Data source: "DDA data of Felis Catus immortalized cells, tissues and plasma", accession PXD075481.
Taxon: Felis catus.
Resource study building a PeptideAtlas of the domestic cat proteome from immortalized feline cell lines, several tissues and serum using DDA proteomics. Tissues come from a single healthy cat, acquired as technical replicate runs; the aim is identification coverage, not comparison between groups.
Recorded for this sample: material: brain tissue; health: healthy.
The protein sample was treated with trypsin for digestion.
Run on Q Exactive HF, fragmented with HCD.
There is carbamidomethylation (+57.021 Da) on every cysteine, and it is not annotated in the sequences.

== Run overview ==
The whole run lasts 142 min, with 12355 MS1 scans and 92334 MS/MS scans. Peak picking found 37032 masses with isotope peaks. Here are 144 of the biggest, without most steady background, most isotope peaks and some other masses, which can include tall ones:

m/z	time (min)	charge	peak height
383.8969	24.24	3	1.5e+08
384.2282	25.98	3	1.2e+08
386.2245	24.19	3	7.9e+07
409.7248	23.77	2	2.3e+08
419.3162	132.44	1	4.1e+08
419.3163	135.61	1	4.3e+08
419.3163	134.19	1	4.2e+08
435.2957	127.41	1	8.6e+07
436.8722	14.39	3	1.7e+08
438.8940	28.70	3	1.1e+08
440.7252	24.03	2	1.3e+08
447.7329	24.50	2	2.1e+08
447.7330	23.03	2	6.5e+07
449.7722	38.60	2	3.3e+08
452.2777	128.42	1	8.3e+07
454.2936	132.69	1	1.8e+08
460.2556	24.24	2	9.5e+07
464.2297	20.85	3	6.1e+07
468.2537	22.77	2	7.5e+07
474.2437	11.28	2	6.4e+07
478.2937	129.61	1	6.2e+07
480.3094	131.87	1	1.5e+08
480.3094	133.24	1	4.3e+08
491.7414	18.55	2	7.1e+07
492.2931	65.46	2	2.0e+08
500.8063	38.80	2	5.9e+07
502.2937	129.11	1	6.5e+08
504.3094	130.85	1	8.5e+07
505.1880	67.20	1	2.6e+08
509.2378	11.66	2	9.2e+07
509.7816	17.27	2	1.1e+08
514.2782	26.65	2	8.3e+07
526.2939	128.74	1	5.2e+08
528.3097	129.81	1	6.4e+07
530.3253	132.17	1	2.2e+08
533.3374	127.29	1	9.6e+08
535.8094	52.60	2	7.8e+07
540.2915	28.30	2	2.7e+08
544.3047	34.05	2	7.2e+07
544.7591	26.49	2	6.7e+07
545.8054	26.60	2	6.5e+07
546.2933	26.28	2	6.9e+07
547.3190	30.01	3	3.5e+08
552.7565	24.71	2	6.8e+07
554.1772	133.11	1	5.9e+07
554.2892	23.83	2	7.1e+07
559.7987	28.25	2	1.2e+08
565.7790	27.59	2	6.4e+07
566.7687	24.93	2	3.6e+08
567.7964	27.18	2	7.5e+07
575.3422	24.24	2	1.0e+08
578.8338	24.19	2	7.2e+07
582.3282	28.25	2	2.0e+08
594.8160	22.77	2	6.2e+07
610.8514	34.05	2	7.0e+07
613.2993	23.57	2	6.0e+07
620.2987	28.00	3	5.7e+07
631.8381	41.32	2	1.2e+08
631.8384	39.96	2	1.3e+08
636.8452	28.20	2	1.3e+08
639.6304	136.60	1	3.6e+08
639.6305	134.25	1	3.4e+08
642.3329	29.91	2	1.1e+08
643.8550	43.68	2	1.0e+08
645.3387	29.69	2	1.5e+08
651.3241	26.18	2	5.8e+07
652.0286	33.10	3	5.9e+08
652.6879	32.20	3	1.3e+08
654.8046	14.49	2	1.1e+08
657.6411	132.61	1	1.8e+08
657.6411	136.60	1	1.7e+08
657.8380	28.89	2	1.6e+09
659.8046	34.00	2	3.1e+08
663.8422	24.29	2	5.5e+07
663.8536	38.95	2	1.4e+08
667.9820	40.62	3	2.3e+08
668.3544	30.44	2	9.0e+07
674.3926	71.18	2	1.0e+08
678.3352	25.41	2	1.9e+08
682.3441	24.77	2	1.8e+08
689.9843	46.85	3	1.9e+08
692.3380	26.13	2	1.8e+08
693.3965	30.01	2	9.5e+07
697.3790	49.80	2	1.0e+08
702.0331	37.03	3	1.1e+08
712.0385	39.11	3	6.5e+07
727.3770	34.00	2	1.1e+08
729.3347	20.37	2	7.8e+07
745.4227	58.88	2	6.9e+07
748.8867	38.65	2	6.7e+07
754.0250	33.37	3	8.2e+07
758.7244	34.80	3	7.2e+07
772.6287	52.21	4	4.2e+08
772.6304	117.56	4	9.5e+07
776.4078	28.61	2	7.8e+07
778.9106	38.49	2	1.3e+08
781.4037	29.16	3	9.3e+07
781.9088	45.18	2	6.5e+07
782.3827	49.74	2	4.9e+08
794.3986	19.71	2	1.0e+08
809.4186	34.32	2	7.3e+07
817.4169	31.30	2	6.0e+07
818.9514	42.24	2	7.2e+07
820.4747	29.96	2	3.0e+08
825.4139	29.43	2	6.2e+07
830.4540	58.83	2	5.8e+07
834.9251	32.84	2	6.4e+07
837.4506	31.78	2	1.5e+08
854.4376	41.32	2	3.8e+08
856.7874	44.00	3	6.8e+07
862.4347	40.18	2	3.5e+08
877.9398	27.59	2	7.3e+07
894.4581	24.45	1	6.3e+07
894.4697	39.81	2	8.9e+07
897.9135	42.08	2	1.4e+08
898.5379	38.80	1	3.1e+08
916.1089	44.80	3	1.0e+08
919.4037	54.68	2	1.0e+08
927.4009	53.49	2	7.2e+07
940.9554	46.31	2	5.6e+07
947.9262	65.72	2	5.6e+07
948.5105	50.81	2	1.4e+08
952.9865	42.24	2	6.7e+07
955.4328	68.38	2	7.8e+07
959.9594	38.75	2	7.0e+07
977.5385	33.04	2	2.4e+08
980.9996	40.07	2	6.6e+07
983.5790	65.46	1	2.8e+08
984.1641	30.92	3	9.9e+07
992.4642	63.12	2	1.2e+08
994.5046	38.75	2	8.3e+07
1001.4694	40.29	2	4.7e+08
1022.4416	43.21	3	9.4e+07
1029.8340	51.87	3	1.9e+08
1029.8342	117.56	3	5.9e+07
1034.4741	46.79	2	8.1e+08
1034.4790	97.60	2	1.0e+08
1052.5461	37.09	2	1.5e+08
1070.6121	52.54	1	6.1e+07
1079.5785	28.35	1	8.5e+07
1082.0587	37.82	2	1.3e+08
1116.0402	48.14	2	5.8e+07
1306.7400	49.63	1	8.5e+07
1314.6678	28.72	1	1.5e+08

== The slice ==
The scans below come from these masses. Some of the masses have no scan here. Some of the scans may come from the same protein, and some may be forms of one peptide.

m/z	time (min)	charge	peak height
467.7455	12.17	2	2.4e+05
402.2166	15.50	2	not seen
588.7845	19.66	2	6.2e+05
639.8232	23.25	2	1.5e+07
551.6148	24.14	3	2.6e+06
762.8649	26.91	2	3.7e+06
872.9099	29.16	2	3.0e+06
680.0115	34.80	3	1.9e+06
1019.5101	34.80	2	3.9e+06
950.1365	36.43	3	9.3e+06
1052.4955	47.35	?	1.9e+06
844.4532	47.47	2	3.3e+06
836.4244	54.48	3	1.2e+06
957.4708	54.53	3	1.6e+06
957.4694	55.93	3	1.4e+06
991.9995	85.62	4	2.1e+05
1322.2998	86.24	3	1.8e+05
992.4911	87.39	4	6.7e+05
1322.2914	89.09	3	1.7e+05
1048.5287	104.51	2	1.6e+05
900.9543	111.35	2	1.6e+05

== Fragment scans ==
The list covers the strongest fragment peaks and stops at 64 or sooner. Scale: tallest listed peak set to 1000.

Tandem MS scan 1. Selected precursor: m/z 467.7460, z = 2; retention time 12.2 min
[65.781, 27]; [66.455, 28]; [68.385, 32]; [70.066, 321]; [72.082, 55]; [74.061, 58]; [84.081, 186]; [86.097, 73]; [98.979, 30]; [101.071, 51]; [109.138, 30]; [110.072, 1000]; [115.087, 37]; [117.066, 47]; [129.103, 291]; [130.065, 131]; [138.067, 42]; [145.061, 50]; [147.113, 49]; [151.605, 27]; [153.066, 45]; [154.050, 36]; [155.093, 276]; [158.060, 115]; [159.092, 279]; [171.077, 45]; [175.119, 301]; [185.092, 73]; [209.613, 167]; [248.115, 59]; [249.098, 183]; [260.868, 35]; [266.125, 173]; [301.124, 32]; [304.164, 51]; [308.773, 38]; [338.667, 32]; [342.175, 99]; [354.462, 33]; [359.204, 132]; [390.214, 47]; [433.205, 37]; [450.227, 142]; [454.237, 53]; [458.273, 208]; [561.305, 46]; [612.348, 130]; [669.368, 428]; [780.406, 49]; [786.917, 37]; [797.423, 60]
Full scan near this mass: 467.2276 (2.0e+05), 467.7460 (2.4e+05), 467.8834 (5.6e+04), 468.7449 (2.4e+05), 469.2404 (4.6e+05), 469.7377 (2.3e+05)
Explained peaks: 175.119: y1, 359.204: y3, 458.273: y4, 612.348: y6, 669.368: y7, 797.423: y8, 266.125: b2, 342.175: y3-NH3, 780.406: y8-NH3, 390.214: y8-H2O++, 248.115: b2-H2O, 249.098: b2-NH3, 185.092: internal-PS, 70.066: imm. P, 72.082: imm. V, 101.071: imm. Q, 110.072: imm. H
Candidate: HQGPGVPSR (confidence 99%)
Protein: Ig lambda variable (A0A291NHB4)

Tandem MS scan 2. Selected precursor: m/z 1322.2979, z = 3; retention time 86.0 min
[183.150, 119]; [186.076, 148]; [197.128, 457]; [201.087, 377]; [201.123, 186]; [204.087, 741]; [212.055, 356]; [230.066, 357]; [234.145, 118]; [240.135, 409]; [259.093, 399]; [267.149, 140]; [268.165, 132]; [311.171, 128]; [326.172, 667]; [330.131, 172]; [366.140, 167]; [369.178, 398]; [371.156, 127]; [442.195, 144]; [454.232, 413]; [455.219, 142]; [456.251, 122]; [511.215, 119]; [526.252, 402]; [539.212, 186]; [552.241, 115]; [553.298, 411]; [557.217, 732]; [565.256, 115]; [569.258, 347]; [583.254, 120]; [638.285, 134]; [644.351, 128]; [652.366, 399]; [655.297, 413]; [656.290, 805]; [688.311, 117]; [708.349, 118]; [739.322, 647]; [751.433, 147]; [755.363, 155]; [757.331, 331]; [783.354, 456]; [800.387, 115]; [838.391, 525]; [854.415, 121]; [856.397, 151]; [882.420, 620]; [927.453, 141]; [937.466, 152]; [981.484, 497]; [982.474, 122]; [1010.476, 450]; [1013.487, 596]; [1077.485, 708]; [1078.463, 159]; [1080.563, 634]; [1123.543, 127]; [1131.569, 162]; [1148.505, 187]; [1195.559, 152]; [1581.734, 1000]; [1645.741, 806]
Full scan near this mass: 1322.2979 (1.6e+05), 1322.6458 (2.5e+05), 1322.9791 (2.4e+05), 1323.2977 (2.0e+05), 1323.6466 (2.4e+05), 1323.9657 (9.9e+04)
Explained peaks: 552.241: y4, 1077.485: y9, 1148.505: y10, 739.322: y13++, 1645.741: y15, 201.087: b2, 330.131: b3, 526.252: b5, 655.297: b6, 783.354: b8, 882.420: b9, 981.484: b10, 1080.563: b11, 1013.487: y9-CH4SO, 1581.734: y15-CH4SO, 755.363: a8, 240.135: internal-PAA, 268.165: internal-VPA, 326.172: internal-EPV, 369.178: internal-PAAE, 371.156: internal-PGTD, 442.195: internal-PGTDA, 454.232: internal-PVEGA, 553.298: internal-PVEGAV, 569.258: internal-PAAEEA
Candidate: AEEPVEGAVVVPGTDADVTVATLVPAAEEAPVEEAEM(+15.99)EK (confidence 90%)
Protein: Amphiphysin (AMPH, A0ABI7X3D8)

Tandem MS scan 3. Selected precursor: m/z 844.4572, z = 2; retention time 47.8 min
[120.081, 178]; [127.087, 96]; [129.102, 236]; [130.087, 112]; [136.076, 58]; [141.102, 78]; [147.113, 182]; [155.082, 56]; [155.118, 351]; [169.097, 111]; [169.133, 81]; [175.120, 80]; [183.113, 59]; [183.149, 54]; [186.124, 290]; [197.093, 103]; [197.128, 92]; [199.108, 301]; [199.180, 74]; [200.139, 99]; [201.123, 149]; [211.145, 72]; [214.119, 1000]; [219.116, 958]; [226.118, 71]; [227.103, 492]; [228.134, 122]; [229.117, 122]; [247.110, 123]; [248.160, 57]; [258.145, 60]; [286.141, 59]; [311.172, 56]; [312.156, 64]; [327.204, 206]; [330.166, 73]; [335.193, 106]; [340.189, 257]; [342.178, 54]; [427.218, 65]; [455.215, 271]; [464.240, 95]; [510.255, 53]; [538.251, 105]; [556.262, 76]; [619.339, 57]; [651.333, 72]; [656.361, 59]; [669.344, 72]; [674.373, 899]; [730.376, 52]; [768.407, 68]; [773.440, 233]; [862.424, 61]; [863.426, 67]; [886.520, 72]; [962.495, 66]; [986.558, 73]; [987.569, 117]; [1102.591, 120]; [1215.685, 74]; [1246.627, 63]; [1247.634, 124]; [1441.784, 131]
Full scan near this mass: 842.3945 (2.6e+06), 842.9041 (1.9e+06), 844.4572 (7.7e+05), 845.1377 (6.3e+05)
Explained peaks: 147.113: y1, 248.160: y2, 335.193: y3, 464.240: y4, 674.373: y6, 773.440: y7, 886.520: y8, 987.569: y9, 1102.591: y10, 1215.685: y11, 1441.784: y13, 247.110: b2, 129.102: y1-H2O, 130.087: y1-NH3, 656.361: y6-H2O, 183.113: b2-CH4SO, 219.116: a2, 312.156: internal-LDT-H2O, 330.166: internal-LDT, 340.189: internal-PEL, 427.218: internal-PLES, 455.215: internal-PELD, 556.262: internal-PELDT, 669.344: internal-PELDTI
Candidate: M(+15.99)VPELDTIVPLESTK (confidence 99%)
Protein: Propionyl-CoA carboxylase beta chain, mitochondrial (PCCB, A0ABI7ZH36)

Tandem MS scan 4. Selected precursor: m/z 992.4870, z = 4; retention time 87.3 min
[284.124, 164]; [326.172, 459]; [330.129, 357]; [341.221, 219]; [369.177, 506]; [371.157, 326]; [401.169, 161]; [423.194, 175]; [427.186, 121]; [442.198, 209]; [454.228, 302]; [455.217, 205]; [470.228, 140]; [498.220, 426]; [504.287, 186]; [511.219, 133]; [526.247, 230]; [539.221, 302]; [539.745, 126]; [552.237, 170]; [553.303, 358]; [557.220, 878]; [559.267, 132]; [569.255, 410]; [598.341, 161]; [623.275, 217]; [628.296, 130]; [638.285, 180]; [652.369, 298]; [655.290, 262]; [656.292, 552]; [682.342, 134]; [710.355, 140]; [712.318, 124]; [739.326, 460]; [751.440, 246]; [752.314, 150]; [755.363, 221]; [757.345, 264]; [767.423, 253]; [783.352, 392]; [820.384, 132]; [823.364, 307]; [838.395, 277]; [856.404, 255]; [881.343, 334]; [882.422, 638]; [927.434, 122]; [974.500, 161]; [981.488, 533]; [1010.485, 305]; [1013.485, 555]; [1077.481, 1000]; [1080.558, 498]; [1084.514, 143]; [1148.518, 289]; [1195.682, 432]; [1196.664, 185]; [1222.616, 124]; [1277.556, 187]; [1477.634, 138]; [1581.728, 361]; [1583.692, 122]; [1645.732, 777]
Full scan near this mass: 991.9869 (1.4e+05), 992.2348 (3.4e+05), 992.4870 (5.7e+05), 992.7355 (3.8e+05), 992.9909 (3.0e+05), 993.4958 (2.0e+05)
Explained peaks: 423.194: y3, 552.237: y4, 623.275: y5, 752.314: y6, 881.343: y7, 1077.481: y9, 1148.518: y10, 1277.556: y11, 1477.634: y13, 739.326: y13++, 1645.732: y15, 823.364: y15++, 330.129: b3, 427.186: b4, 526.247: b5, 655.290: b6, 712.318: b7, 783.352: b8, 882.422: b9, 981.488: b10, 1080.558: b11, 1013.485: y9-CH4SO, 1084.514: y10-CH4SO, 1581.728: y15-CH4SO, 755.363: a8, 326.172: internal-EPV, 369.177: internal-PAAE, 371.157: internal-PGTD, 401.169: internal-DADV, 454.228: internal-PVEGA, 455.217: internal-EEPV, 498.220: internal-PAAEE, 557.220: internal-PGTDAD, 569.255: internal-PAAEEA, 656.292: b6 iso1
Candidate: AEEPVEGAVVVPGTDADVTVATLVPAAEEAPVEEAEM(+15.99)EK picked at isotope +2 (confidence 99%)
Protein: Amphiphysin (AMPH, A0ABI7X3D8)

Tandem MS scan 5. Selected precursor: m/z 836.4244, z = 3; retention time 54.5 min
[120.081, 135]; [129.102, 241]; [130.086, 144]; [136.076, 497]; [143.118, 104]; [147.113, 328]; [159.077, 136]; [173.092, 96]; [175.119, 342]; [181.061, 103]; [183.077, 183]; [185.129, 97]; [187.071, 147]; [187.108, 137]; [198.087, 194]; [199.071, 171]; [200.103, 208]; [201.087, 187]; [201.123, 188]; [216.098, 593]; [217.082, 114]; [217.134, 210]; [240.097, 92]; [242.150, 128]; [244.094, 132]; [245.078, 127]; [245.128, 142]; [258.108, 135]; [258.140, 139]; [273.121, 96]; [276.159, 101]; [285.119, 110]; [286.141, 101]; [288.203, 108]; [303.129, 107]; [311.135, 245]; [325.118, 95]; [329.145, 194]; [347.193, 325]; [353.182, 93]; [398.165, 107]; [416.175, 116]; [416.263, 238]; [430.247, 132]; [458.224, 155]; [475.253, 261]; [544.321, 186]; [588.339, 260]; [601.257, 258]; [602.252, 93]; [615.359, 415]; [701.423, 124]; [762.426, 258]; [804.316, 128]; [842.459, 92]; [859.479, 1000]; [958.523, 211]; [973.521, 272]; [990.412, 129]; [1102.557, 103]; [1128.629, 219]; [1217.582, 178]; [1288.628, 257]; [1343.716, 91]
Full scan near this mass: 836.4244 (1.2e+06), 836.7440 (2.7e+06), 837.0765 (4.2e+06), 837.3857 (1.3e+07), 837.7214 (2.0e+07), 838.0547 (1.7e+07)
Explained peaks: 175.119: y1, 288.203: y2, 416.263: y4, 544.321: y5, 615.359: y6, 762.426: y7, 859.479: y8, 430.247: y8++, 973.521: y9, 1102.557: y10, 1217.582: y11, 1288.628: y12, 187.108: b2, 842.459: y8-NH3, 804.316: b9-NH3, 990.412: b11-NH3, 242.150: internal-GAL, 286.141: internal-VAD, 120.081: imm. F
Candidate: VSNGAGTM(+15.99)SVSLVADENPFAQGALR (confidence 99%)
Protein: Gelsolin (GSN, A0ABI7X3H6)

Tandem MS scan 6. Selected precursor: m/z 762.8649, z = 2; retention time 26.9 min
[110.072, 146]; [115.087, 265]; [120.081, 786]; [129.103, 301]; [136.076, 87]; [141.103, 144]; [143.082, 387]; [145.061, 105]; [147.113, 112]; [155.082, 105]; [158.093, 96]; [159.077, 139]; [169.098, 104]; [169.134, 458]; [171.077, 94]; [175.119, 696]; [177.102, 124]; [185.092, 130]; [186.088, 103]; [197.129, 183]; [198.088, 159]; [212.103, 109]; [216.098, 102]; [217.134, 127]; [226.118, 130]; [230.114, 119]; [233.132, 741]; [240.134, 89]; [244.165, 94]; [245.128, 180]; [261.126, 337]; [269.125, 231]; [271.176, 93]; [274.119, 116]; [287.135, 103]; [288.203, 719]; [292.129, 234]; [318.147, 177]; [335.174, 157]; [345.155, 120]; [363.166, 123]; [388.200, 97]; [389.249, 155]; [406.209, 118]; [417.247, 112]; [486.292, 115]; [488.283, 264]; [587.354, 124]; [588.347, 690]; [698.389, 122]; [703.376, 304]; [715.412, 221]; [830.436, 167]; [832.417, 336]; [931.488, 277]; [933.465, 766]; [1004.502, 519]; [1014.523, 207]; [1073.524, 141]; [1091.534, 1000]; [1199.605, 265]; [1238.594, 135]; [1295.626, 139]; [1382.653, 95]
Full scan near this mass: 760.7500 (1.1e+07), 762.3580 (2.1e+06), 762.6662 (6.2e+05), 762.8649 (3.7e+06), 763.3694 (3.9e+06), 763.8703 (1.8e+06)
Explained peaks: 175.119: y1, 288.203: y2, 389.249: y3, 588.347: y5, 703.376: y6, 832.417: y7, 933.465: y8, 1004.502: y9, 1091.534: y10, 1238.594: y11, 1295.626: y12, 1382.653: y13, 143.082: b2, 230.114: b3, 287.135: b4, 158.093: y1-NH3, 271.176: y2-NH3, 1073.524: y10-H2O, 212.103: b3-H2O, 269.125: b4-H2O, 115.087: a2, 145.061: internal-SG, 159.077: internal-AS, 198.088: internal-ASG-H2O, 216.098: internal-ASG, 274.119: internal-SGF-H2O, 292.129: internal-SGF, 363.166: internal-ASGF, 120.081: imm. F
Candidate: AASGFSATEDAQTLR (confidence 99%)
Protein: Annexin (ANXA5, A0ABI7ZFW7)

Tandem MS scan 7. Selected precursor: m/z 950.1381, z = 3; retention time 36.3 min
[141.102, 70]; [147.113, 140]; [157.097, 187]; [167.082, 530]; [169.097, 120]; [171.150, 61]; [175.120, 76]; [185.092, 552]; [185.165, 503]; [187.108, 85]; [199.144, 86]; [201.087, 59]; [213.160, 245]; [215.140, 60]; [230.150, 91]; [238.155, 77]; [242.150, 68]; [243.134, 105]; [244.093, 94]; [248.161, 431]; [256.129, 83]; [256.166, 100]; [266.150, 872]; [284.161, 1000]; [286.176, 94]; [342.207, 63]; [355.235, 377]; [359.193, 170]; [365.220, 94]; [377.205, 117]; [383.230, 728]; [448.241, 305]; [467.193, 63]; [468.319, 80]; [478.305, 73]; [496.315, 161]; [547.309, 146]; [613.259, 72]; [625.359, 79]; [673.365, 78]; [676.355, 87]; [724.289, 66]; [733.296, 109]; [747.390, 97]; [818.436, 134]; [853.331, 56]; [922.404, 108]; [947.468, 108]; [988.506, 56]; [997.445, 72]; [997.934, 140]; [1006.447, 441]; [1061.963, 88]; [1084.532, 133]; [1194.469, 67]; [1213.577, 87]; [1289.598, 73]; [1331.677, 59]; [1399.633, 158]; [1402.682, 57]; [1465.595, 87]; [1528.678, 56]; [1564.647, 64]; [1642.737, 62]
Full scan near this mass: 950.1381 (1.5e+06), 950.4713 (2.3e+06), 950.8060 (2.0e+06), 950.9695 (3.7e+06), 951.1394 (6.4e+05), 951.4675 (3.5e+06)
Explained peaks: 147.113: y1, 248.161: y2, 377.205: y3, 448.241: y4, 547.309: y5, 676.355: y6, 747.390: y7, 947.468: y9, 1084.532: y10, 1213.577: y11, 1399.633: y13, 1528.678: y14, 1642.737: y15, 922.404: y17++, 1006.447: y19++, 213.160: b2, 496.315: b5, 230.150: y2-H2O, 359.193: y3-H2O, 997.445: y19-H2O++, 997.934: y19-NH3++, 1061.963: y20-H2O++, 478.305: b5-H2O, 185.165: a2, 468.319: a5, 256.129: internal-PAS, 266.150: internal-PSV-H2O, 284.161: internal-PSV, 286.176: internal-SVV, 383.230: internal-PSVV, 467.193: internal-EHEA, 613.259: internal-PASNNE, 625.359: internal-PSVVIE
Candidate: VIPSVVIEPASNNEGEEHEAAEVAETK (confidence 99%)
Protein: Amphiphysin (AMPH, A0ABI7X3D8)
Likely interfering peptide: LQQELDDATVDLEQQR (2+), giving 175.120: y1, 242.150: b2, 673.365: y5, 988.506: y8, 1289.598: y11, 1402.682: y12

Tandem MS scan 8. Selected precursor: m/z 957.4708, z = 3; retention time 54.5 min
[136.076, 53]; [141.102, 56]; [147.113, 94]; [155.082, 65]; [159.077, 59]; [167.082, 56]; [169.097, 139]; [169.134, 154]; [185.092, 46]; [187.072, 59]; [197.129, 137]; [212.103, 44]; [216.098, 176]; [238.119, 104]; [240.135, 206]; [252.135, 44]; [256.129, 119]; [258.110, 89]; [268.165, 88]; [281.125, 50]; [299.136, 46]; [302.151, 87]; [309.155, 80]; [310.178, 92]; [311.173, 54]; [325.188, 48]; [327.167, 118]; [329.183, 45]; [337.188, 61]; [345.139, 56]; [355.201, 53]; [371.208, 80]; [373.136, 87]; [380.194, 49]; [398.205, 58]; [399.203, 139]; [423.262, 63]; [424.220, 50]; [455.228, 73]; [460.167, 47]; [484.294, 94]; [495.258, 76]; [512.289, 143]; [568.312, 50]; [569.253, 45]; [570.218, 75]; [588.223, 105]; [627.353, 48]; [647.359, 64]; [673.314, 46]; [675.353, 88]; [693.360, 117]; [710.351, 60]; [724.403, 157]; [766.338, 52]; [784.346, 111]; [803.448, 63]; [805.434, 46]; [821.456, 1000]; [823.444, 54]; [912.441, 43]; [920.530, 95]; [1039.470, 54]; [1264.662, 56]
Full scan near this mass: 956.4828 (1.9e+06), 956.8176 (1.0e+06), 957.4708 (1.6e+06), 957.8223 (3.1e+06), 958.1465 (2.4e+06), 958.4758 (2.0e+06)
Explained peaks: 147.113: y1, 310.178: y2, 423.262: y3, 627.353: y5, 724.403: y6, 821.456: y7, 920.530: y8, 1264.662: y11, 258.110: b3, 373.136: b4, 460.167: b5, 588.223: b6, 784.346: b8, 1039.470: b11, 823.444: y15-H2O++, 570.218: b6-H2O, 766.338: b8-H2O, 345.139: a4, 238.119: internal-PSA-H2O, 240.135: internal-APA, 252.135: internal-PPG, 256.129: internal-PSA, 302.151: internal-PGF, 311.173: internal-APAA, 325.188: internal-QPV, 327.167: internal-SAPA, 329.183: internal-SQL, 355.201: internal-VPSA, 399.203: internal-PPGF, 424.220: internal-FLY, 455.228: internal-PAASQ, 495.258: internal-PSAPAA, 512.289: internal-PPGFL, 568.312: internal-PAASQL, 675.353: internal-PPGFLY, 136.076: imm. Y
Candidate: AGEDSQPVPSAPAASQLSQEVPPGFLYK (confidence 99%)
Protein: Amphiphysin (AMPH, A0ABI7X3D8)

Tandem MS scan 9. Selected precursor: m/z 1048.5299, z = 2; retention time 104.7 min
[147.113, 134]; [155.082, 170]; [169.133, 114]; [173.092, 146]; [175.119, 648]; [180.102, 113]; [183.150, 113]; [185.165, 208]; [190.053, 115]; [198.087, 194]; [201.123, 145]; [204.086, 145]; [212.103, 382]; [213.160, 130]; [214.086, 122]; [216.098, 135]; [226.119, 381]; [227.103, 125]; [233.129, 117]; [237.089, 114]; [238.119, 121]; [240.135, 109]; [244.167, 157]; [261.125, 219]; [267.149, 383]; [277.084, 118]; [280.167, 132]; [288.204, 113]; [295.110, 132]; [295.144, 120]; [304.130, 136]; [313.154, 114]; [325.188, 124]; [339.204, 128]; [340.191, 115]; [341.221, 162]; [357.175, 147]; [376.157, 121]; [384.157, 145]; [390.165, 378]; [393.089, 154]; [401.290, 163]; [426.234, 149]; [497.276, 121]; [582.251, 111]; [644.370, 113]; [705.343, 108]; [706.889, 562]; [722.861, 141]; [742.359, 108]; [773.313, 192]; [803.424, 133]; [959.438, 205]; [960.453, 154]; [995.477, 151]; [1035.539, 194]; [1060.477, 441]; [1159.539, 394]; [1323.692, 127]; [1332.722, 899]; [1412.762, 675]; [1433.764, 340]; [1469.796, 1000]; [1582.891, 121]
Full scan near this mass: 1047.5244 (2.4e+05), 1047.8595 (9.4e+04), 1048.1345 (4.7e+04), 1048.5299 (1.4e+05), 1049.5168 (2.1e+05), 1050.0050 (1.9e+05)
Explained peaks: 175.119: y1, 288.204: y2, 644.370: y5, 1035.539: y8, 1332.722: y11, 1433.764: y12, 213.160: b2, 185.165: a2, 357.175: internal-VQE
Candidate: VIVGM(+15.99)M(+15.99)TPTVLYDVQELR (confidence 90%)
Protein: Annexin (ANXA5, A0ABI7ZFW7)

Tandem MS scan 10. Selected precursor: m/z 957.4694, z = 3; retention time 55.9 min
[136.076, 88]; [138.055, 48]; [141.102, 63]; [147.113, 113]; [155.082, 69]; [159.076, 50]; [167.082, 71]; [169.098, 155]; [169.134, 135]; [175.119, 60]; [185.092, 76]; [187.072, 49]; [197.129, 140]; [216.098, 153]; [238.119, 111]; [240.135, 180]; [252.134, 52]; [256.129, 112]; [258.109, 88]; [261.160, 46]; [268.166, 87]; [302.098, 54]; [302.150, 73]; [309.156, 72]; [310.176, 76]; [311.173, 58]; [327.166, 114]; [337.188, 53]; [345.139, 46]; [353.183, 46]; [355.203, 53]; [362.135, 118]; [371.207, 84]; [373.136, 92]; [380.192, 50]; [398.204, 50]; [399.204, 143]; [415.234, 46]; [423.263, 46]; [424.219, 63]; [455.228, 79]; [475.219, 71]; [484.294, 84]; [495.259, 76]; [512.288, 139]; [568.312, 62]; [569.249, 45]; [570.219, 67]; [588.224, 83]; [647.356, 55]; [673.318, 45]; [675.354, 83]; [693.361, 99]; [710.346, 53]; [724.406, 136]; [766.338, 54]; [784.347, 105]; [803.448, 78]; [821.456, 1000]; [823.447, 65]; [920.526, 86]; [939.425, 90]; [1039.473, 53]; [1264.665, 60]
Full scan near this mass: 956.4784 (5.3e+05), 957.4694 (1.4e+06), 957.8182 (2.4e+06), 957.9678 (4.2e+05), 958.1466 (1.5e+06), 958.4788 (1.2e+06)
The same precursor as scan 8. Shared peaks include that scan's b11, y1, y2, y3, y6, y7, y8 and y11.
Explained peaks: 147.113: y1, 310.176: y2, 423.263: y3, 724.406: y6, 821.456: y7, 920.526: y8, 1264.665: y11, 258.109: b3, 373.136: b4, 588.224: b6, 784.347: b8, 1039.473: b11, 570.219: b6-H2O, 766.338: b8-H2O, 345.139: a4, 238.119: internal-PSA-H2O, 240.135: internal-APA, 252.134: internal-PPG, 256.129: internal-PSA, 302.098: internal-GED, 302.150: internal-PGF, 311.173: internal-APAA, 327.166: internal-SAPA, 353.183: internal-PSAP, 399.204: internal-PPGF, 415.234: internal-PGFL, 424.219: internal-PSAPA, 455.228: internal-PAASQ, 495.259: internal-PSAPAA, 512.288: internal-PPGFL, 568.312: internal-PAASQL, 675.354: internal-PPGFLY, 136.076: imm. Y
Candidate: AGEDSQPVPSAPAASQLSQEVPPGFLYK (confidence 90%)
Protein: Amphiphysin (AMPH, A0ABI7X3D8)

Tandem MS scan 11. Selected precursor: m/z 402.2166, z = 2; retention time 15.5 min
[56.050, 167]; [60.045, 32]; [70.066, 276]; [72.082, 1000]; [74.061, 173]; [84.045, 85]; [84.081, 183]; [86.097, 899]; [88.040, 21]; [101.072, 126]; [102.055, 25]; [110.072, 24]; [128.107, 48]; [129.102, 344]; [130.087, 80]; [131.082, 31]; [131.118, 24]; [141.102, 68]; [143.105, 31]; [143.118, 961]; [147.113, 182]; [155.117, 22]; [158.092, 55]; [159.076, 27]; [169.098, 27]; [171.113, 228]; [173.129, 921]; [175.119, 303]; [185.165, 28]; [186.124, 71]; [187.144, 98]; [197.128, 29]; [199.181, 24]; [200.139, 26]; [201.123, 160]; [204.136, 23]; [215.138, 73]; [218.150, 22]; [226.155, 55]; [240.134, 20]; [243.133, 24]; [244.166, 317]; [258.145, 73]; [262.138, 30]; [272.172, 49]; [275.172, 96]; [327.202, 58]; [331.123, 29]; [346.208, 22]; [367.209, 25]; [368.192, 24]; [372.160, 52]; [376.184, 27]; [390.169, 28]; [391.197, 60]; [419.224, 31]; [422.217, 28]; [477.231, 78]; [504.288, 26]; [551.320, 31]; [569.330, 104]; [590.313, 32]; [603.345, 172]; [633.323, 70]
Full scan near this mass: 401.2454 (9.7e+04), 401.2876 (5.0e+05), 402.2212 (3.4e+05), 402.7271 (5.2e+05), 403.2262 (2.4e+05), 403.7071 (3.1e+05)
Explained peaks: 147.113: y1, 244.166: y2, 391.197: y3, 504.288: y4, 633.323: y5, 171.113: b2, 129.102: y1-H2O, 130.087: y1-NH3, 226.155: y2-H2O, 327.202: y3-CH4SO, 569.330: y5-CH4SO, 143.118: a2, 215.138: internal-EI-CO, 243.133: internal-EI, 372.160: internal-EIM(+15.99)-H2O, 390.169: internal-EIM(+15.99), 70.066: imm. P, 72.082: imm. V, 84.045: imm. E-H2O, 84.081: imm. K-NH3, 86.097: imm. L/I, 102.055: imm. E
Candidate: AVEIM(+15.99)PK (confidence 98%)
Protein: Gelsolin (GSN, A0ABI7X3H6)

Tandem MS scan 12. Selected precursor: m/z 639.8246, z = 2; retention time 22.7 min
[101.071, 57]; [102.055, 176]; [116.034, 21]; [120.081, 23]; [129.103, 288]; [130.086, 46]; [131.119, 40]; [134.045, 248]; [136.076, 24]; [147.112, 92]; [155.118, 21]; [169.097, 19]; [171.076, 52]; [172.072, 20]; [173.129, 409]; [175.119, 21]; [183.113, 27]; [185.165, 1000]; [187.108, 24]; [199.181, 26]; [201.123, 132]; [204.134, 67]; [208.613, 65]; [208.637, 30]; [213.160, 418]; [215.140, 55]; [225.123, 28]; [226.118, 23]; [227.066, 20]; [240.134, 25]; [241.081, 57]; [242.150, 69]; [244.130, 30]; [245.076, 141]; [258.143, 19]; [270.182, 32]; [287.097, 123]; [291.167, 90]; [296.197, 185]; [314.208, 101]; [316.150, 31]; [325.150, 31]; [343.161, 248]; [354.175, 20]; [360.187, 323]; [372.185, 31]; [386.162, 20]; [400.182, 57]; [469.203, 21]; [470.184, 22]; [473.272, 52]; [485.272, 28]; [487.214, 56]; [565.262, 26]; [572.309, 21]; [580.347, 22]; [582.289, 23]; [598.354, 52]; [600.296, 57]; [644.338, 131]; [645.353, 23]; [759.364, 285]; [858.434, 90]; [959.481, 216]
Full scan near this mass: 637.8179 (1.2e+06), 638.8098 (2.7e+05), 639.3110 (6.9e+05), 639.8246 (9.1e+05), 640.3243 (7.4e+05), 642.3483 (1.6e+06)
Explained peaks: none
Candidate: no confident match

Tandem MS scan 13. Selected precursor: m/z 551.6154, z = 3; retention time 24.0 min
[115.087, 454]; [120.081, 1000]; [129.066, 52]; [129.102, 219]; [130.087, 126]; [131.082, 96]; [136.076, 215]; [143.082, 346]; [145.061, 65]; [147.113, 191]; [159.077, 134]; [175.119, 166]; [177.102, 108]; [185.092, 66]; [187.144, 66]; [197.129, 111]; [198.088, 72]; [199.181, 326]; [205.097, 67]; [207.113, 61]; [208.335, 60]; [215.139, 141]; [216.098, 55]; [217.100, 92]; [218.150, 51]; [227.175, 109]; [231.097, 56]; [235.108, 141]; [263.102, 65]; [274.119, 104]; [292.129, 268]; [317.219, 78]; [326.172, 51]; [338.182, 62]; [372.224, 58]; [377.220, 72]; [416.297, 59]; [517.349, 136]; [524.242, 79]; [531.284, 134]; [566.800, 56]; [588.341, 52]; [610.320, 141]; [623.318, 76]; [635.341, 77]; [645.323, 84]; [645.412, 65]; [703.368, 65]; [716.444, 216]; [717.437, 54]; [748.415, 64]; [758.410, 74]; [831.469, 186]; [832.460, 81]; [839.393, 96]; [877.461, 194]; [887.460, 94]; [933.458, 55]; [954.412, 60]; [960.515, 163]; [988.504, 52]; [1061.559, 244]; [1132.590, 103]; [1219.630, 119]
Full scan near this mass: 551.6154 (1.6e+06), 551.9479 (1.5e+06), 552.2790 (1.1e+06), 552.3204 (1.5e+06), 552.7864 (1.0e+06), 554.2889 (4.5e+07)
Relative to scan 6, this peptide measures about 128.11 Da heavier. The peaks in common include scan 6's b2. Shifted by that mass: that scan's y3 to 517.349 (y4 here), y5 to 716.444 (y6 here), y6 to 831.469 (y7 here), y7 to 960.515 (y8 here), y8 to 1061.559 (y9 here).
Explained peaks: 147.113: y1, 416.297: y3, 517.349: y4, 645.412: y5, 716.444: y6, 831.469: y7, 960.515: y8, 1061.559: y9, 531.284: y9++, 1132.590: y10, 566.800: y10++, 1219.630: y11, 610.320: y11++, 143.082: b2, 129.102: y1-H2O, 130.087: y1-NH3, 115.087: a2, 131.082: internal-AS-CO, 145.061: internal-SG, 159.077: internal-AS, 177.102: internal-GF-CO, 187.144: internal-TL-CO, 197.129: internal-TL-H2O, 198.088: internal-ASG-H2O, 205.097: internal-GF, 207.113: internal-FS-CO, 215.139: internal-TL, 216.098: internal-ASG, 217.100: internal-FS-H2O, 231.097: internal-TE, 235.108: internal-FS, 274.119: internal-SGF-H2O, 292.129: internal-SGF, 120.081: imm. F
Candidate: AASGFSATEDAQTLRK (confidence 99%)
Protein: Annexin (ANXA5, A0ABI7ZFW7)

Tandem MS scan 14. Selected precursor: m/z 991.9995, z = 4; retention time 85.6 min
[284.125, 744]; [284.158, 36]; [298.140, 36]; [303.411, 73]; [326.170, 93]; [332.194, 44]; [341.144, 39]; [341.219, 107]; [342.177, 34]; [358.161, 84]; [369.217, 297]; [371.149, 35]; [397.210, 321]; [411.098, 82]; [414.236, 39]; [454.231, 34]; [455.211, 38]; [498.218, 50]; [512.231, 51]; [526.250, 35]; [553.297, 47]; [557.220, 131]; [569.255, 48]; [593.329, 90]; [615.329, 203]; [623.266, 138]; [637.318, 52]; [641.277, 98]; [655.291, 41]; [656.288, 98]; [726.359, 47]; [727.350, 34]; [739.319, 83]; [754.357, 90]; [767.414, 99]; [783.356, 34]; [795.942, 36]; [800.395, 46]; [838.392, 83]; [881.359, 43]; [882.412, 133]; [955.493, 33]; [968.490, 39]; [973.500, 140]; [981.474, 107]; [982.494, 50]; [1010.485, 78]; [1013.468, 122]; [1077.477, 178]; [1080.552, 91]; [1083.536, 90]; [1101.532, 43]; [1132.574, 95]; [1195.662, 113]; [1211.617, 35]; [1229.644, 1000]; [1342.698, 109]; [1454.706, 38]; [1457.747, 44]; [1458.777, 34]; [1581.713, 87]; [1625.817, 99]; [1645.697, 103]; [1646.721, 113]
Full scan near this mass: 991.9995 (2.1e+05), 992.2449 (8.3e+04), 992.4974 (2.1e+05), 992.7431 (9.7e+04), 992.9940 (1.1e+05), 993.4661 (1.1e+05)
The same neutral mass as scan 2, at another charge and at about the same time. Shared peaks include that scan's b5, b6, b8, b9, b10, b11, y9 and y13++.
Explained peaks: 623.266: y5, 881.359: y7, 1077.477: y9, 739.319: y13++, 1645.697: y15, 526.250: b5, 655.291: b6, 783.356: b8, 882.412: b9, 981.474: b10, 1080.552: b11, 1013.468: y9-CH4SO, 1581.713: y15-CH4SO
Candidate: AEEPVEGAVVVPGTDADVTVATLVPAAEEAPVEEAEM(+15.99)EK (confidence 90%)
Protein: Amphiphysin (AMPH, A0ABI7X3D8)

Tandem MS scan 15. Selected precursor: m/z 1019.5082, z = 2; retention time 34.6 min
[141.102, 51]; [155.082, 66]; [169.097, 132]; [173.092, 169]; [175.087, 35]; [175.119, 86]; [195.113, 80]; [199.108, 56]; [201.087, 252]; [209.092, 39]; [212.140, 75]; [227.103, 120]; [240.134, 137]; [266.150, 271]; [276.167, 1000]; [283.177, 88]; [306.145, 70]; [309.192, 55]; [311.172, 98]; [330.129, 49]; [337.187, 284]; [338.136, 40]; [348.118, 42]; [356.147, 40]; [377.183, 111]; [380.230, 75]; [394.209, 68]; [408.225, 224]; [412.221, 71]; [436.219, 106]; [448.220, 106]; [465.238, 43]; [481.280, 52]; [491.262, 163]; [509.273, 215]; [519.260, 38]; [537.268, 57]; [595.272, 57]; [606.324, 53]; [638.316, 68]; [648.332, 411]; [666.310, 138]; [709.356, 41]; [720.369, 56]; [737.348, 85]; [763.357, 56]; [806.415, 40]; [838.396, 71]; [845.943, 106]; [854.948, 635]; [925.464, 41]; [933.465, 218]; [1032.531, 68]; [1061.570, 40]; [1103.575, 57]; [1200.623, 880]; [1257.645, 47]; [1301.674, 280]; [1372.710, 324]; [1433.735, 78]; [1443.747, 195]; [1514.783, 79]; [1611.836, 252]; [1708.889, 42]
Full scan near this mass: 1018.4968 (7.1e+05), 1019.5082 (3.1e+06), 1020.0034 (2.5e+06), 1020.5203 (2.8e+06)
Explained peaks: 175.119: y1, 276.167: y2, 648.332: y6, 763.357: y7, 933.465: y9, 1032.531: y10, 1103.575: y11, 1200.623: y12, 1301.674: y13, 1372.710: y14, 1443.747: y15, 1514.783: y16, 1611.836: y17, 806.415: y17++, 1708.889: y18, 854.948: y18++, 201.087: b2, 330.129: b3, 595.272: b6, 666.310: b7, 737.348: b8, 838.396: b9, 845.943: y18-H2O++, 1257.645: b14-H2O, 173.092: a2, 638.316: a7, 709.356: a8, 141.102: internal-PA-CO, 169.097: internal-PA, 195.113: internal-PP, 199.108: internal-TP, 209.092: internal-EP-H2O, 227.103: internal-EP, 240.134: internal-PAA, 266.150: internal-PPA, 311.172: internal-PAAA, 337.187: internal-PPAA, 338.136: internal-EEP-H2O, 356.147: internal-EEP, 408.225: internal-PPAAA, 412.221: internal-PAAAT, 509.273: internal-PPAAAT
Candidate: AEEPPAAATPAVGLDSGLDTR (confidence 99%)
Protein: Amphiphysin (AMPH, A0ABI7X3D8)

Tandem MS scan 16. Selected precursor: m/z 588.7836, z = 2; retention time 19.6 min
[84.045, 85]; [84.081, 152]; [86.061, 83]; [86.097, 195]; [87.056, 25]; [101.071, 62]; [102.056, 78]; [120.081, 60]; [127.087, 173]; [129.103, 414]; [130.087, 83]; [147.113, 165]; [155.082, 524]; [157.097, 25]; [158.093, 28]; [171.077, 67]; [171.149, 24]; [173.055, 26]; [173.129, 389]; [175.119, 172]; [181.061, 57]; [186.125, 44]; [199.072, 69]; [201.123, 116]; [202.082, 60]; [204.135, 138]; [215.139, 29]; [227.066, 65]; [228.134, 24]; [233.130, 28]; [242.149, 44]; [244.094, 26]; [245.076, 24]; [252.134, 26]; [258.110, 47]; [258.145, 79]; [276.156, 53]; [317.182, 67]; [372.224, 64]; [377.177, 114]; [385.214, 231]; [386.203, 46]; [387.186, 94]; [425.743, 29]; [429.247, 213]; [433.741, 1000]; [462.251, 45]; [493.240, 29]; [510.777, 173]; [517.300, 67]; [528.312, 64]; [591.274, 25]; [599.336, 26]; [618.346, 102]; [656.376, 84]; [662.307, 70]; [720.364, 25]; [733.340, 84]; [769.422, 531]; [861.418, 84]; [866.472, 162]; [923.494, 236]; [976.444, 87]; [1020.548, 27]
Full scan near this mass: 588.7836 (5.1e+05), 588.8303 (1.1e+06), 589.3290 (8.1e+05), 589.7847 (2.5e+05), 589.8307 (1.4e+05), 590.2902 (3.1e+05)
Explained peaks: 175.119: y1, 377.177: y3, 591.274: y5, 662.307: y6, 733.340: y7, 861.418: y9, 976.444: y10, 201.123: b2, 158.093: y1-NH3, 173.129: a2, 86.097: imm. L/I
Candidate: SLDGAAAVDSDR (confidence 98%)
Protein: Protein 4.1 (EPB41, A0ABI7ZZS3)

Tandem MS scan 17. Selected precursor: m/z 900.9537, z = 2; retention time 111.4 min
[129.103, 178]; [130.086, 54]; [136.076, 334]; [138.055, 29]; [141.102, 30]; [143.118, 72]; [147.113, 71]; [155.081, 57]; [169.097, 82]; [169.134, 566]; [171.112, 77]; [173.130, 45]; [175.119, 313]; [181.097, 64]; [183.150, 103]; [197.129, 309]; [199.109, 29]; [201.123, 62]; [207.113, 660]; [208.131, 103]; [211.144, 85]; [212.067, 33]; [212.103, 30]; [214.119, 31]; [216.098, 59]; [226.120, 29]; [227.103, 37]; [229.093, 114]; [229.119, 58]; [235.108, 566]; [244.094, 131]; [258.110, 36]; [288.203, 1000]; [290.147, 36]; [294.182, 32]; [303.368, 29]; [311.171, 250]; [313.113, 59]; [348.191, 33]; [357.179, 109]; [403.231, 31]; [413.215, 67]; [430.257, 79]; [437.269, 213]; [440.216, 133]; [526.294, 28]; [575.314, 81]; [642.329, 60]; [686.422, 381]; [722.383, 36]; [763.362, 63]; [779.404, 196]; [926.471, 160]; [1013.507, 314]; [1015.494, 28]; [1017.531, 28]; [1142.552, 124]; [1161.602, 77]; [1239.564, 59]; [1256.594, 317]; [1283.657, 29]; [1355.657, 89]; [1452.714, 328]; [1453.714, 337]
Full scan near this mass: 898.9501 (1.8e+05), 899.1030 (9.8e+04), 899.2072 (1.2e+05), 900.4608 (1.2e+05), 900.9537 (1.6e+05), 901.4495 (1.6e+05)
Explained peaks: none
Candidate: unassigned

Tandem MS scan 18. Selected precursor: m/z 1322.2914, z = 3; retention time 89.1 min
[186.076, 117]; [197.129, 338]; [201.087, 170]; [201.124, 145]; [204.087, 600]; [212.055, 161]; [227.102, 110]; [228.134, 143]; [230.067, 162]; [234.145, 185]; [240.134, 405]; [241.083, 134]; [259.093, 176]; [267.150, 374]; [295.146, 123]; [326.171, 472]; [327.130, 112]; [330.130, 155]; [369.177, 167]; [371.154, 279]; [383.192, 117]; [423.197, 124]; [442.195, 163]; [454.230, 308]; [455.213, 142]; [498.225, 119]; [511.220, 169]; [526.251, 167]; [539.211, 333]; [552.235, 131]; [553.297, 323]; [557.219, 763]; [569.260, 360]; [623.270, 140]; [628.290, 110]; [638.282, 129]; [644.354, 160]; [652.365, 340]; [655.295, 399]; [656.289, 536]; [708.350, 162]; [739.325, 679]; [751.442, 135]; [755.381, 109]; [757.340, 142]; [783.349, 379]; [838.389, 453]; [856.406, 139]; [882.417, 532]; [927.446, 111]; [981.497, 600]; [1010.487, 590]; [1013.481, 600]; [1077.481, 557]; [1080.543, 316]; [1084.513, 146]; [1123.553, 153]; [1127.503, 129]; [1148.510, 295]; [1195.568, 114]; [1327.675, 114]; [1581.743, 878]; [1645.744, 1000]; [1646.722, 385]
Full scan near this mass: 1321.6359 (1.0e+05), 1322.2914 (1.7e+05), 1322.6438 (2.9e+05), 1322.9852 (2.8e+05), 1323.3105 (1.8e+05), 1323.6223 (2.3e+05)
The same precursor as scan 2, but 3 min later. The peaks in common include that scan's b9, b10, b11, y4, y9, y10, y13++ and y15.
Explained peaks: 423.197: y3, 552.235: y4, 623.270: y5, 1077.481: y9, 1148.510: y10, 739.325: y13++, 1645.744: y15, 201.087: b2, 330.130: b3, 526.251: b5, 655.295: b6, 783.349: b8, 882.417: b9, 981.497: b10, 1080.543: b11, 1013.481: y9-CH4SO, 1084.513: y10-CH4SO, 228.134: internal-GAV, 240.134: internal-PAA, 326.171: internal-EPV, 369.177: internal-PAAE, 371.154: internal-PGTD, 383.192: internal-PVEG, 442.195: internal-PGTDA, 454.230: internal-PVEGA, 455.213: internal-EEPV, 553.297: internal-PVEGAV, 557.219: internal-PGTDAD, 569.260: internal-PAAEEA
Candidate: AEEPVEGAVVVPGTDADVTVATLVPAAEEAPVEEAEM(+15.99)EK (confidence 90%)
Protein: Amphiphysin (AMPH, A0ABI7X3D8)

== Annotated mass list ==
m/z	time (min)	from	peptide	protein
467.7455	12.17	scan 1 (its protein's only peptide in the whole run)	HQGPGVPSR	Ig lambda variable (A0A291NHB4) (rests on one peptide)
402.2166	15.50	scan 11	AVEIM(+15.99)PK	GSN
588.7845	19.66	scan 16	SLDGAAAVDSDR	EPB41
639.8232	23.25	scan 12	unknown	-
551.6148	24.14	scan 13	AASGFSATEDAQTLRK	ANXA5
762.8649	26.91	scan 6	AASGFSATEDAQTLR	ANXA5
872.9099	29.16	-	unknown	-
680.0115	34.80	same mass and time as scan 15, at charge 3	AEEPPAAATPAVGLDSGLDTR	AMPH
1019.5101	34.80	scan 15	AEEPPAAATPAVGLDSGLDTR	AMPH
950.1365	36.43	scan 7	VIPSVVIEPASNNEGEEHEAAEVAETK	AMPH
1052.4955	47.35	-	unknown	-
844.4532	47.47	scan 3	M(+15.99)VPELDTIVPLESTK	PCCB
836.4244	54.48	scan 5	VSNGAGTM(+15.99)SVSLVADENPFAQGALR	GSN
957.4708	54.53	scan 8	AGEDSQPVPSAPAASQLSQEVPPGFLYK	AMPH
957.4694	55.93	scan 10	AGEDSQPVPSAPAASQLSQEVPPGFLYK	AMPH
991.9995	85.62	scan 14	AEEPVEGAVVVPGTDADVTVATLVPAAEEAPVEEAEM(+15.99)EK	AMPH
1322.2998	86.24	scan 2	AEEPVEGAVVVPGTDADVTVATLVPAAEEAPVEEAEM(+15.99)EK	AMPH
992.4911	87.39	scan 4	AEEPVEGAVVVPGTDADVTVATLVPAAEEAPVEEAEM(+15.99)EK picked at isotope +2	AMPH
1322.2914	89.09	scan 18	AEEPVEGAVVVPGTDADVTVATLVPAAEEAPVEEAEM(+15.99)EK	AMPH
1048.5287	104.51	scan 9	VIVGM(+15.99)M(+15.99)TPTVLYDVQELR	ANXA5
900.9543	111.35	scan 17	unknown	-

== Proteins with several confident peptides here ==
- Scans 2, 4, 7, 8, 10, 14, 15 and 18: 4 peptides of Amphiphysin (AMPH, A0ABI7X3D8). These scans cover residues 1013-1072, 1115-1141 and 1162-1189 of its 1258 residues.
- Scans 5 and 11: 2 peptides of Gelsolin (GSN, A0ABI7X3H6). These scans cover residues 312-336 and 587-593 of its 791 residues.
- Scans 6, 9 and 13: 3 peptides of Annexin (ANXA5, A0ABI7ZFW7). These scans cover residues 31-46 and 100-117 of its 340 residues.